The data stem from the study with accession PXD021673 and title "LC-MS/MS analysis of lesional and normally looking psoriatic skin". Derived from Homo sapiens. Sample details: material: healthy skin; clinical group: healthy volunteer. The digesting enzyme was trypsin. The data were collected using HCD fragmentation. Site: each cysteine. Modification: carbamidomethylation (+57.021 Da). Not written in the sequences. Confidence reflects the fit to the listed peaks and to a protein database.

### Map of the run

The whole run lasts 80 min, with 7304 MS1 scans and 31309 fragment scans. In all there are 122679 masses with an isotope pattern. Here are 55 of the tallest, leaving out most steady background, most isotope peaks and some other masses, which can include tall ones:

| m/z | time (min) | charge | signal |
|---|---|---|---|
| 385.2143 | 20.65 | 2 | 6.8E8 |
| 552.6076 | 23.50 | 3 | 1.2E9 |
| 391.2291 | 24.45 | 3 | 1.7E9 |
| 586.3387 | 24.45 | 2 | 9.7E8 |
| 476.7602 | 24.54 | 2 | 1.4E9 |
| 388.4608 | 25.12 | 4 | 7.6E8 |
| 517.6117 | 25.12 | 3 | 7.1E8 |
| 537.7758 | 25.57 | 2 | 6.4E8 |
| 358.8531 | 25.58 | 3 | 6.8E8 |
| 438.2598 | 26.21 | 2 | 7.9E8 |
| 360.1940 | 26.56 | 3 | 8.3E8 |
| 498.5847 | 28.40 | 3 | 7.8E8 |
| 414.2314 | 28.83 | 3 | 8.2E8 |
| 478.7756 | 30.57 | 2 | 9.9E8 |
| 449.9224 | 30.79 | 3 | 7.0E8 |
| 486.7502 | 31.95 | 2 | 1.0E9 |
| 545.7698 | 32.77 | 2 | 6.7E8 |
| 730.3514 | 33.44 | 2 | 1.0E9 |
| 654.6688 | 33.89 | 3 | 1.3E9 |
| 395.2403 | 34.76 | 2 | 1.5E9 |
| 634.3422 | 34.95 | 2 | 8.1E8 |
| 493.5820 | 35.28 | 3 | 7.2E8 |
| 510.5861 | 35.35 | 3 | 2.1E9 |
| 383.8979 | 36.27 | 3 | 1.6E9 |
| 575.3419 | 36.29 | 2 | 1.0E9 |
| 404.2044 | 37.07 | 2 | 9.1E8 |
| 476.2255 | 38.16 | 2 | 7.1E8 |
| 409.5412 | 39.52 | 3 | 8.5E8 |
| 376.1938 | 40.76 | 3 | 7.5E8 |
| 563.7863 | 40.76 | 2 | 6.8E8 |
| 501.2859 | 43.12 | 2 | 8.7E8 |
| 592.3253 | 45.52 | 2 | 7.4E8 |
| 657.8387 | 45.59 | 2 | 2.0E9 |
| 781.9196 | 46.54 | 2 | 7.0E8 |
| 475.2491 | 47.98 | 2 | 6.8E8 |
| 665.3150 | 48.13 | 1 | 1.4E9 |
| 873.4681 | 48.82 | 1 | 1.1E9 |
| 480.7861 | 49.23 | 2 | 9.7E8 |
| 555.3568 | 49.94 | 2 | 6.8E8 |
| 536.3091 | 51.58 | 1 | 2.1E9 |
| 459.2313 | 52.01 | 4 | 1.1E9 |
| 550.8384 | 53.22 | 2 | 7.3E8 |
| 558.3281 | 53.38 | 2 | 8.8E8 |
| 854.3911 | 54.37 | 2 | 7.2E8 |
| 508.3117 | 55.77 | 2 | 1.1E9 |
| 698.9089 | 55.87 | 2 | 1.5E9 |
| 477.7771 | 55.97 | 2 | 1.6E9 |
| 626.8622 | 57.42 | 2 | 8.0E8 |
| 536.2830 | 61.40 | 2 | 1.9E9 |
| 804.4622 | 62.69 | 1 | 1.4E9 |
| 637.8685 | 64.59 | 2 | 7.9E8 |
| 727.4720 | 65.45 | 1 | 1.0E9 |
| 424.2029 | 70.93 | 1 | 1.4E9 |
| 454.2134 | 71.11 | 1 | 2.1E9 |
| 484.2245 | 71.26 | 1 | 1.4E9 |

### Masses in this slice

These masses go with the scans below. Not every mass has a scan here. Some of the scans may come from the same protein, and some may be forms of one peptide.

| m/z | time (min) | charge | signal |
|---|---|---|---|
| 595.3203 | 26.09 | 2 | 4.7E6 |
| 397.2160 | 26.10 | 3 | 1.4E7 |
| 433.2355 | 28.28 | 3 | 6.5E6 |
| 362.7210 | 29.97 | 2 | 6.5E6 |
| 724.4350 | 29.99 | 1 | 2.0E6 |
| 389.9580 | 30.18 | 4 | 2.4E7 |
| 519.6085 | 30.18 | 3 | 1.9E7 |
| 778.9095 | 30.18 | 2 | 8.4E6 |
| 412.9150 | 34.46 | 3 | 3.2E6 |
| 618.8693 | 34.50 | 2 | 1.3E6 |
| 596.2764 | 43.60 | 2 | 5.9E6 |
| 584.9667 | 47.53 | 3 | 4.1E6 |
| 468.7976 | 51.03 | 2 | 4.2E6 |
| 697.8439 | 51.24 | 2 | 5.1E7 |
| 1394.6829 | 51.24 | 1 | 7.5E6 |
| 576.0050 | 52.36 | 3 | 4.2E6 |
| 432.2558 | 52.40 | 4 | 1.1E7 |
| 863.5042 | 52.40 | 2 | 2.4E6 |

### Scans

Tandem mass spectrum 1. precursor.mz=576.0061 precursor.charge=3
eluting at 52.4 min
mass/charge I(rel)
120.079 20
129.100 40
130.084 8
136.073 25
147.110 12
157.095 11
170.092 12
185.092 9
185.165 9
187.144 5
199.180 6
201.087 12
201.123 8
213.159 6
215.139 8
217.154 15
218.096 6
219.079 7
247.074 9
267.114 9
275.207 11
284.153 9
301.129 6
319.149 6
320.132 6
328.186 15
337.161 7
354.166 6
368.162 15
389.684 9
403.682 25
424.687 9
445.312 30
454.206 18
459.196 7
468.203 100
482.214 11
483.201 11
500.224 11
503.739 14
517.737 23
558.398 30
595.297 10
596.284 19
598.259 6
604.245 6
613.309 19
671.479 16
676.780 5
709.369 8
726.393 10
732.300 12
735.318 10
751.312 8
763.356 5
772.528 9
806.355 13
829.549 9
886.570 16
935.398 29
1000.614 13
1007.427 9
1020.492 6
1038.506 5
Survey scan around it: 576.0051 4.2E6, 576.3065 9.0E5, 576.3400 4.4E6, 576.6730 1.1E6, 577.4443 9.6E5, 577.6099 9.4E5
Peptide candidates:
  QAHYILNGGTLLGLKK - 99%
Interpreted peaks: 558.398 (y(5)), 445.312 (y(4)), 136.073 (Y immonium), 613.309 (b(5)), 596.284 (b(5)-17), 671.479 (y(6)), 886.570 (y(9)), 1000.614 (y(10)), 147.110 (y(1)), 483.201 (b(4)-17), 482.214 (b(4)-18), 500.224 (b(4)), 275.207 (y(2)), 726.393 (b(6)), 595.297 (b(5)-18), 772.528 (y(7)), 829.549 (y(8)), 130.084 (y(1)-17), 709.369 (b(6)-17), 337.161 (b(3)), 319.149 (b(3)-18), 320.132 (b(3)-17), 1038.506 (b(10)-17)

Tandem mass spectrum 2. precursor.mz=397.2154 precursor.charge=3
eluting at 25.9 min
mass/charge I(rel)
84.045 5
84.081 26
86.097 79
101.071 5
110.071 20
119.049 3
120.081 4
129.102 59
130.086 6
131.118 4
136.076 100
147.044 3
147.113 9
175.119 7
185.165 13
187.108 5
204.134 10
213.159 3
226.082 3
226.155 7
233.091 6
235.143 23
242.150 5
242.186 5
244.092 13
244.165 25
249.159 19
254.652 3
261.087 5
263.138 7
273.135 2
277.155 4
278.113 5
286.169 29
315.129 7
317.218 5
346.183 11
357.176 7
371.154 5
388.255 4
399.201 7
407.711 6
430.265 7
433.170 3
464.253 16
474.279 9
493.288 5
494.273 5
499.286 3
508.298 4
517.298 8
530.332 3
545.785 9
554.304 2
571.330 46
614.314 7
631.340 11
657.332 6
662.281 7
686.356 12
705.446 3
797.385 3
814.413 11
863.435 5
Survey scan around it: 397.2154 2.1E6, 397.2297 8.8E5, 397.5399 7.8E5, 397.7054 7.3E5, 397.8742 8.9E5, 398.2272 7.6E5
Peptide candidates:
  VYIQDPKGNR - 99%
Interpreted peaks: 136.076 (Y immonium), 86.097 (L/I immonium), 571.330 (y(5)), 286.169 (y(5)(2+)), 84.081 (K-17 immonium), 235.143 (a(2)), 249.159 (internal YI-28), 464.253 (y(8)(2+)), 244.092 (internal QD), 686.356 (y(6)), 346.183 (y(3)), 814.413 (y(7)), 474.279 (y(4)), 545.785 (y(9)(2+)), 399.201 (y(7)-17(2+)), 357.176 (internal IQD), 263.138 (b(2)), 226.155 (internal PK), 175.119 (y(1)), 407.711 (y(7)(2+)), 242.150 (internal IQ), 84.045 (Q-17 immonium), 101.071 (Q immonium), 277.155 (internal YI), 797.385 (y(7)-17), 554.304 (y(5)-17)

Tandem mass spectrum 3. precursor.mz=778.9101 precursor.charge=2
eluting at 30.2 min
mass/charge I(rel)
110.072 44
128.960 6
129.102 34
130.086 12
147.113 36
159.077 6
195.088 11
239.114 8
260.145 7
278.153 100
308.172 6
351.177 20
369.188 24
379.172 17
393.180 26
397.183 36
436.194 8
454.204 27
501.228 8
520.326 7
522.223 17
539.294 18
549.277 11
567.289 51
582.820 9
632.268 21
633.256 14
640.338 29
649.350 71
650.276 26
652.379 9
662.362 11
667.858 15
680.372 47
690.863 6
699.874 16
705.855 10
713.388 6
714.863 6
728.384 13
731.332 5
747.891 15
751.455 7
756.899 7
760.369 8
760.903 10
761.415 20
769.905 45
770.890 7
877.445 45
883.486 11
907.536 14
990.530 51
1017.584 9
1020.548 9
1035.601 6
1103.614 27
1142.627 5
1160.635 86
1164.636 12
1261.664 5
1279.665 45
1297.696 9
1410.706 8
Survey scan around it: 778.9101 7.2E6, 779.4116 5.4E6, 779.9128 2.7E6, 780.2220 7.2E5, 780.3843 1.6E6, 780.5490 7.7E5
Peptide candidates:
  TGTHGLLVKQEDMK - 99%
Interpreted peaks: 278.153 (y(2)), 1160.635 (y(10)), 649.350 (y(11)(2+)), 567.289 (b(6)), 990.530 (y(8)), 680.372 (b(7)), 1279.665 (b(12)), 769.905 (prec-18(2+)), 877.445 (y(7)), 110.072 (H immonium), 147.113 (y(1)), 397.183 (b(4)), 129.102 (y(1)-18), 640.338 (b(12)(2+)), 454.204 (b(5)), 1103.614 (y(9)), 393.180 (y(3)), 650.276 (y(5)), 369.188 (a(4)), 632.268 (y(5)-18), 539.294 (a(6)), 379.172 (b(4)-18), 522.223 (y(4)), 699.874 (y(12)(2+)), 633.256 (y(5)-17), 907.536 (b(9)), 728.384 (y(13)(2+)), 130.086 (y(1)-17), 1164.636 (b(11)), 662.362 (b(7)-18), 195.088 (internal HG), 549.277 (b(6)-18), 705.855 (b(13)(2+)), 1297.696 (y(11)), 652.379 (a(7)), 1017.584 (b(10)-18), 582.820 (b(11)(2+)), 436.194 (b(5)-18), 760.369 (y(6)-18), 501.228 (internal KQED), 239.114 (internal TH), 1410.706 (b(13)), 308.172 (internal HGL), 690.863 (y(12)-18(2+)), 1035.601 (b(10)), 159.077 (b(2)), 1261.664 (b(12)-18), 1142.627 (y(10)-18)

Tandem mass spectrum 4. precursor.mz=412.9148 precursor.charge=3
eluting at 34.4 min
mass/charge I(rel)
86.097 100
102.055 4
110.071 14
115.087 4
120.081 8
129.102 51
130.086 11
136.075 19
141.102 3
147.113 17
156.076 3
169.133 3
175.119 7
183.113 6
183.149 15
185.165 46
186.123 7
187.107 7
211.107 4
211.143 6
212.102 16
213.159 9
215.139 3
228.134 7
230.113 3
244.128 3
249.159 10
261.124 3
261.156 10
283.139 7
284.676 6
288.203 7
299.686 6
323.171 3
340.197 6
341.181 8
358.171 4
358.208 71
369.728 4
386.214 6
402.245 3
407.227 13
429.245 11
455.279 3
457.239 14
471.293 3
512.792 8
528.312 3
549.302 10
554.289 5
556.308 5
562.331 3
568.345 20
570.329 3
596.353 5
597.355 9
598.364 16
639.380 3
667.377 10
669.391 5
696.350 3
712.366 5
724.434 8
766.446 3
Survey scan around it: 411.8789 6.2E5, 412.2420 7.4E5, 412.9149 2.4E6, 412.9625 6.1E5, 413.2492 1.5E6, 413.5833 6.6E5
Peptide candidates:
  LVDGKGVPIPNK - 99%
Interpreted peaks: 86.097 (L/I immonium), 358.208 (y(3)), 129.102 (y(1)-18), 185.165 (a(2)), 568.345 (y(5)), 147.113 (y(1)), 212.102 (internal PN), 183.149 (internal PI-28), 130.086 (y(1)-17), 261.156 (y(2)), 213.159 (b(2)), 512.792 (y(10)(2+)), 724.434 (y(7)), 341.181 (y(3)-17), 186.123 (internal GK), 211.143 (internal PI), 340.197 (y(3)-18), 284.676 (y(5)(2+)), 669.391 (b(7)), 358.171 (internal DGKG), 244.128 (y(2)-17), 570.329 (b(6)), 471.293 (y(4)), 766.446 (b(8)), 455.279 (y(9)(2+)), 562.331 (y(11)(2+))

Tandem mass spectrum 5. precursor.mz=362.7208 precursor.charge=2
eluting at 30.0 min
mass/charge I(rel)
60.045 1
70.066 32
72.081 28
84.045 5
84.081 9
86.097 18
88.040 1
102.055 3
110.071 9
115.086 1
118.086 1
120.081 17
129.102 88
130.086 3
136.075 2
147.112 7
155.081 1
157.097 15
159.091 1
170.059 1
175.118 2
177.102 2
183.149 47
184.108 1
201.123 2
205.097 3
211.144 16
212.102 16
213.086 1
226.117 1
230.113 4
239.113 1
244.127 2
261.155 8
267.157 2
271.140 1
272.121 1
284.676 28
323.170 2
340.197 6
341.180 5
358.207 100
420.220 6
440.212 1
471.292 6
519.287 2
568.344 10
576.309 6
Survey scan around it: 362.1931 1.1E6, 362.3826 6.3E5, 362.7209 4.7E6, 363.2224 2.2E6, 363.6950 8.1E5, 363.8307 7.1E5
Relative to scan 4, this peptide measures about 512.30 Da lighter. Shared peaks include scan 4's y(1), y(2), y(3), y(4), y(5) and y(5)(2+). Shifted by that mass: scan 4's b(7) to 157.097 (b(2) here).
Peptide candidates:
  GVPIPNK - 98%
Interpreted peaks: 358.207 (y(3)), 129.102 (a(2)), 183.149 (internal PI-28), 70.066 (P immonium), 72.081 (V immonium), 284.676 (y(5)(2+)), 86.097 (L/I immonium), 212.102 (internal PN), 211.144 (internal PI), 157.097 (b(2)), 568.344 (y(5)), 84.081 (K-17 immonium), 261.155 (y(2)), 147.112 (y(1)), 471.292 (y(4)), 340.197 (y(3)-18), 341.180 (y(3)-17), 130.086 (y(1)-17), 244.127 (y(2)-17), 184.108 (internal PN-28)

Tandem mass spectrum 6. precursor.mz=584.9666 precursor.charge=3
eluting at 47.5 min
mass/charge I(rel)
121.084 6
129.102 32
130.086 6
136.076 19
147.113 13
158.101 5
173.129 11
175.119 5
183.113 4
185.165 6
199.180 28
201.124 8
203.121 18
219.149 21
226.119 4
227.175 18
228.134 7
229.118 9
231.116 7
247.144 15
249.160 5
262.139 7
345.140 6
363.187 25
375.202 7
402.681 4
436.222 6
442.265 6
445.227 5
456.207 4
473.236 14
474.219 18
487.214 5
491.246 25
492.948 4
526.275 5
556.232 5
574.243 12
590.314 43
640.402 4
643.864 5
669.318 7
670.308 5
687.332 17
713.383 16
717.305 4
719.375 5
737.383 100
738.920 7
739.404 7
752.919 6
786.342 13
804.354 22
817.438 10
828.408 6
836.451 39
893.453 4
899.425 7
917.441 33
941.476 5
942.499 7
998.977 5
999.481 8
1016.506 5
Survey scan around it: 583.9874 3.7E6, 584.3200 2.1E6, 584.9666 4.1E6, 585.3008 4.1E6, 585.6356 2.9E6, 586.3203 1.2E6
Peptide candidates:
  MVKNEDSLVFVQTDK - 99%
Interpreted peaks: 737.383 (y(6)), 590.314 (y(5)), 836.451 (y(7)), 917.441 (b(8)), 129.102 (y(1)-18), 363.187 (y(3)), 491.246 (y(4)), 804.354 (b(7)), 219.149 (internal VF-28), 474.219 (y(4)-17), 203.121 (a(2)), 247.144 (internal VF), 473.236 (y(4)-18), 147.113 (y(1)), 786.342 (b(7)-18), 173.129 (internal SL-28), 201.124 (internal SL), 999.481 (b(9)-17), 231.116 (b(2)), 262.139 (y(2)), 228.134 (internal VQ), 899.425 (b(8)-18), 375.202 (internal FVQ), 130.086 (y(1)-17), 345.140 (internal QTD), 1016.506 (b(9)), 487.214 (internal KNED), 719.375 (y(6)-18), 183.113 (internal SL-18), 402.681 (b(7)(2+))

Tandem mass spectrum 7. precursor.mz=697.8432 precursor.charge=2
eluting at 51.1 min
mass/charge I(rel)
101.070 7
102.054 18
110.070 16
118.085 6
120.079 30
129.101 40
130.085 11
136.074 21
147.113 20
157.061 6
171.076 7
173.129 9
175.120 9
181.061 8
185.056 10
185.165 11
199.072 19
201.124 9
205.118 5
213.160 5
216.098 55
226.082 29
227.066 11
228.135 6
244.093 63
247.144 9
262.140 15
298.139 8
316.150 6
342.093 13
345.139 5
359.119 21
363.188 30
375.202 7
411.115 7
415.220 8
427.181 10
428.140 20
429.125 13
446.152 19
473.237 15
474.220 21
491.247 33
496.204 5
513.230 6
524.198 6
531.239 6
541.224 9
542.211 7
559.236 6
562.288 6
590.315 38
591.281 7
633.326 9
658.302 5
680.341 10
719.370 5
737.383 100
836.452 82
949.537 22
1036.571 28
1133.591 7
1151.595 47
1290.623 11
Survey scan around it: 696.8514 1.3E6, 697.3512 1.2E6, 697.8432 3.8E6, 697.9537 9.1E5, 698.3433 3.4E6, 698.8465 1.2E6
Relative to scan 6, this peptide measures about 358.21 Da lighter. The peaks in common include that scan's y(1), y(2), y(3), y(4), y(5), y(6) and y(7). Shifted by that mass: that scan's b(7) to 446.152 (b(4) here), b(8) to 559.236 (b(5) here), b(9) to 658.302 (b(6) here).
Peptide candidates:
  NEDSLVFVQTDK - 99%
Interpreted peaks: 737.383 (y(6)), 836.452 (y(7)), 244.093 (b(2)), 216.098 (a(2)), 1151.595 (y(10)), 129.101 (y(1)-18), 590.315 (y(5)), 491.247 (y(4)), 363.188 (y(3)), 120.079 (F immonium), 226.082 (b(2)-18), 1036.571 (y(9)), 949.537 (y(8)), 474.220 (y(4)-17), 359.119 (b(3)), 147.113 (y(1)), 428.140 (b(4)-18), 446.152 (b(4)), 102.054 (E immonium), 262.140 (y(2)), 473.237 (y(4)-18), 342.093 (b(3)-17), 429.125 (b(4)-17), 130.085 (y(1)-17), 227.066 (b(2)-17), 185.165 (internal LV-28), 173.129 (internal SL-28), 247.144 (internal VF), 201.124 (internal SL), 541.224 (b(5)-18), 415.220 (internal DSLV), 298.139 (internal DSL-18), 542.211 (b(5)-17), 1133.591 (y(10)-18), 375.202 (internal FVQ), 101.070 (Q immonium), 316.150 (internal DSL), 228.135 (internal VQ), 559.236 (b(5)), 531.239 (a(5)), 213.160 (internal LV), 658.302 (b(6)), 345.139 (internal QTD), 719.370 (y(6)-18)

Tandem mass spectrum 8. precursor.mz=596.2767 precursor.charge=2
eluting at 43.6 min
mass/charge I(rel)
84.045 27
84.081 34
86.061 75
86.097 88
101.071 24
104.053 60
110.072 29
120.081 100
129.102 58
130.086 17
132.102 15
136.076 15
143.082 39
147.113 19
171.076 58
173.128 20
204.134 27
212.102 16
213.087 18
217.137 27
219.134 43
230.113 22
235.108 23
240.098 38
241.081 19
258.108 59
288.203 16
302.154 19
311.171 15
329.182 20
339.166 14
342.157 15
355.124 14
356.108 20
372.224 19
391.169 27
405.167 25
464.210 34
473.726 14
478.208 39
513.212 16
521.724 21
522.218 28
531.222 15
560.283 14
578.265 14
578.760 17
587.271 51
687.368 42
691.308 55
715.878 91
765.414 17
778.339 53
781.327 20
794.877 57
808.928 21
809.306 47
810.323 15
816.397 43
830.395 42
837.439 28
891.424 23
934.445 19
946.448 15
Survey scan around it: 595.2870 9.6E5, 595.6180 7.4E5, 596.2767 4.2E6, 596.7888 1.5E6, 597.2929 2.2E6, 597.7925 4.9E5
Peptide candidates:
  QEDMKGHFSI - 55%
Interpreted peaks: 120.081 (F immonium), 86.097 (L/I immonium), 104.053 (M immonium), 258.108 (b(2)), 587.271 (prec-18(2+)), 219.134 (y(2)), 478.208 (b(8)-18(2+)), 240.098 (b(2)-18), 84.081 (K-17 immonium), 110.072 (H immonium), 522.218 (b(9)-17(2+)), 84.045 (E-18 immonium), 405.167 (b(7)-17(2+)), 101.071 (a(1)), 230.113 (a(2)), 521.724 (b(9)-18(2+)), 356.108 (b(3)-17), 934.445 (y(8)), 241.081 (b(2)-17), 342.157 (internal GHF), 132.102 (y(1)), 355.124 (b(3)-18), 560.283 (y(5))

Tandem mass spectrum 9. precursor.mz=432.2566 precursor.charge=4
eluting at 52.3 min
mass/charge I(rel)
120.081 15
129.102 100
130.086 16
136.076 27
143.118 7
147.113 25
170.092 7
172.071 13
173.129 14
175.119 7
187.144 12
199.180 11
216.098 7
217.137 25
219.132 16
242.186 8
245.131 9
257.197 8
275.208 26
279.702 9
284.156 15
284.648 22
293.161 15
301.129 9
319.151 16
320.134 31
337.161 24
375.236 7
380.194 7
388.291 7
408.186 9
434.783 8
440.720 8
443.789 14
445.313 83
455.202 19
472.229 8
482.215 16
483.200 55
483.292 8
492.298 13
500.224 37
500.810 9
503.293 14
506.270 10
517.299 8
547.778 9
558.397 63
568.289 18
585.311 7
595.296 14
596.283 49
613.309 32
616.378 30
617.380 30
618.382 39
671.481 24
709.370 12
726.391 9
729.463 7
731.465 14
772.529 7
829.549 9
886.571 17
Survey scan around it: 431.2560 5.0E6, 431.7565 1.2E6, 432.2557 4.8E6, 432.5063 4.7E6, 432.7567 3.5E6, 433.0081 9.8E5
The same neutral mass as scan 1, in a different charge state and at about the same time. The peaks in common include that scan's y(1), y(2), y(4), y(5), y(6), y(7), y(8) and y(9).
Peptide candidates:
  QAHYILNGGTLLGLKK - 99%
Interpreted peaks: 129.102 (y(1)-18), 445.313 (y(4)), 558.397 (y(5)), 483.200 (b(4)-17), 596.283 (b(5)-17), 500.224 (b(4)), 613.309 (b(5)), 320.134 (b(3)-17), 136.076 (Y immonium), 275.208 (y(2)), 147.113 (y(1)), 671.481 (y(6)), 337.161 (b(3)), 886.571 (y(9)), 482.215 (b(4)-18), 319.151 (b(3)-18), 130.086 (y(1)-17), 443.789 (y(9)(2+)), 595.296 (b(5)-18), 172.071 (internal NG), 492.298 (y(10)-17(2+)), 709.370 (b(6)-17), 301.129 (internal HY), 726.391 (b(6)), 500.810 (y(10)(2+)), 279.702 (y(5)(2+)), 829.549 (y(8)), 257.197 (y(2)-18), 242.186 (internal LK), 440.720 (b(8)-17(2+)), 472.229 (a(4)), 434.783 (y(9)-18(2+)), 772.529 (y(7)), 216.098 (internal GGT), 388.291 (y(3)), 585.311 (a(5))

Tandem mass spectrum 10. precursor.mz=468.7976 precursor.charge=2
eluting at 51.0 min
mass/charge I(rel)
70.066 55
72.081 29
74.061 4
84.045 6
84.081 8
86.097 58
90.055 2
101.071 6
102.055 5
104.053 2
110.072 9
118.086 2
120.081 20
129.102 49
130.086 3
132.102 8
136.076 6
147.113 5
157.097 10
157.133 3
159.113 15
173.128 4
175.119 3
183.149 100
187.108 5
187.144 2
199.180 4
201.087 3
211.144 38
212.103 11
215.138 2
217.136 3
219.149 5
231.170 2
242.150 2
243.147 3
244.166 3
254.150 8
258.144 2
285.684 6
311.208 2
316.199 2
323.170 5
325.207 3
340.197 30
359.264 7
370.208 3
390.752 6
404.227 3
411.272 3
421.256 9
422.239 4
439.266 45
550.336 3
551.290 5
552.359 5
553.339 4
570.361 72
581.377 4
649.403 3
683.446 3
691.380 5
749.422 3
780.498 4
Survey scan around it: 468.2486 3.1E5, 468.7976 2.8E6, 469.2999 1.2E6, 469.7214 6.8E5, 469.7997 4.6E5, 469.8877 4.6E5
Compared with scan 5, the neutral mass is about 212.15 Da heavier. Recurring here: that scan's b(2). Moved by the same mass, divided by the ion's charge: that scan's y(1) to 359.264 (y(3) here), y(3) to 570.361 (y(5) here), y(4) to 683.446 (y(6) here), y(5) to 780.498 (y(7) here), y(5)(2+) to 390.752 (y(7)(2+) here).
Peptide candidates:
  GVPIPNKVI - 98%
Interpreted peaks: 183.149 (internal PI-28), 570.361 (y(5)), 86.097 (L/I immonium), 70.066 (P immonium), 129.102 (a(2)), 439.266 (internal PNKV), 211.144 (internal PI), 340.197 (internal PNK), 72.081 (V immonium), 212.103 (internal PN), 157.097 (b(2)), 254.150 (b(3)), 132.102 (y(1)), 84.081 (K-17 immonium), 359.264 (y(3)), 285.684 (y(5)(2+)), 390.752 (y(7)(2+)), 780.498 (y(7)), 553.339 (y(5)-17), 422.239 (internal PIPN), 683.446 (y(6)), 649.403 (internal PIPNKV), 550.336 (internal PIPNK), 243.147 (internal NK), 231.170 (y(2))

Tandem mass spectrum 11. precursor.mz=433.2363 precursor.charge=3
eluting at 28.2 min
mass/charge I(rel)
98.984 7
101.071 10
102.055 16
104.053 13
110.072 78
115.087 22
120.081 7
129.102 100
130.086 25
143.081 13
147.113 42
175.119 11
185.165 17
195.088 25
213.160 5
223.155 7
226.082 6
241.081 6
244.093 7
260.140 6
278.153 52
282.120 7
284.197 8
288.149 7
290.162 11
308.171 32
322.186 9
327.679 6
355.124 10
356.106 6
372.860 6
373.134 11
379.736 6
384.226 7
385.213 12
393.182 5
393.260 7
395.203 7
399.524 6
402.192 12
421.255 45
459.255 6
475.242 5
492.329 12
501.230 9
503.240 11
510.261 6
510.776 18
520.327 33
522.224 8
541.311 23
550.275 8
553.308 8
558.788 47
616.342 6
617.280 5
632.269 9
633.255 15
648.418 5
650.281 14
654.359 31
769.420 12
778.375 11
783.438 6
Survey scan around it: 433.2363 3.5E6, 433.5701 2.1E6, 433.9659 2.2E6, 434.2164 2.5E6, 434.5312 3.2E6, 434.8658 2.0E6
Against scan 3, this peptide measures about 259.12 Da lighter. Recurring here: scan 3's y(1), y(2), y(3), y(4) and y(5). Moved by the same mass, divided by the ion's charge: that scan's b(5) to 195.088 (b(2) here), b(6) to 308.171 (b(3) here), b(7) to 421.255 (b(4) here), b(9) to 648.418 (b(6) here), b(12)(2+) to 510.776 (b(9)(2+) here).
Peptide candidates:
  HGLLVKQEDMK - 99%
Interpreted peaks: 129.102 (y(1)-18), 110.072 (H immonium), 278.153 (y(2)), 421.255 (b(4)), 147.113 (y(1)), 520.327 (b(5)), 308.171 (b(3)), 130.086 (y(1)-17), 195.088 (b(2)), 510.776 (b(9)(2+)), 185.165 (internal LV-28), 102.055 (E immonium), 633.255 (y(5)-17), 650.281 (y(5)), 104.053 (M immonium), 492.329 (a(5)), 290.162 (b(3)-18), 778.375 (y(6)), 373.134 (internal QED), 355.124 (internal QED-18), 101.071 (Q immonium), 632.269 (y(5)-18), 501.230 (internal KQED), 284.197 (internal GLL), 522.224 (y(4)), 393.260 (a(4)), 260.140 (y(2)-18), 379.736 (b(7)-18(2+)), 213.160 (internal LV), 648.418 (b(6)), 393.182 (y(3))

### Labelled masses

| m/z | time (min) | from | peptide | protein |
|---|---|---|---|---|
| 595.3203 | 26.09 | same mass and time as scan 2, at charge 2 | VYIQDPKGNR | A2M |
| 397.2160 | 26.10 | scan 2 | VYIQDPKGNR | A2M |
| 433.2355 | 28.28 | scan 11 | HGLLVKQEDMK | A2M |
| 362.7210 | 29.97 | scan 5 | GVPIPNK | A2M (or a close relative) |
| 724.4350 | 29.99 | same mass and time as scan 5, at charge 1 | GVPIPNK | A2M (or a close relative) |
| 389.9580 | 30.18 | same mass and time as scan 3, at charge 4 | TGTHGLLVKQEDMK | A2M |
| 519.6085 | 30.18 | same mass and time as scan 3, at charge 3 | TGTHGLLVKQEDMK | A2M |
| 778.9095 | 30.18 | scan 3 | TGTHGLLVKQEDMK | A2M |
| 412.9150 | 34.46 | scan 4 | LVDGKGVPIPNK | A2M (or a close relative) |
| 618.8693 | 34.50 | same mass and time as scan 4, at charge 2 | LVDGKGVPIPNK | A2M (or a close relative) |
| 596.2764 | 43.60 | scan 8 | QEDMKGHFSI (uncertain) | A2M, if the peptide is right |
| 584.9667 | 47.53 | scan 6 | MVKNEDSLVFVQTDK | A2M |
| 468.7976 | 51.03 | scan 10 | GVPIPNKVI | A2M |
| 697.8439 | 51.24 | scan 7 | NEDSLVFVQTDK | A2M |
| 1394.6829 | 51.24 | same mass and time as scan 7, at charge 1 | NEDSLVFVQTDK | A2M |
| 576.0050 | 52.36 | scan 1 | QAHYILNGGTLLGLKK | A2M |
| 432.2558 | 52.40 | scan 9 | QAHYILNGGTLLGLKK | A2M |
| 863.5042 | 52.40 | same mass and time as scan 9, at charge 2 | QAHYILNGGTLLGLKK | A2M |

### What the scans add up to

- Scans 1, 2, 3, 4, 5, 6, 7, 9, 10 and 11: 9 peptides of Alpha-2-macroglobulin (A2M, P01023). These scans cover residues 121-135, 165-174, 371-384, 477-492 and 508-521 of its 1474 residues. 2 of the peptides could also come from a close relative. Scan 8 may belong here too.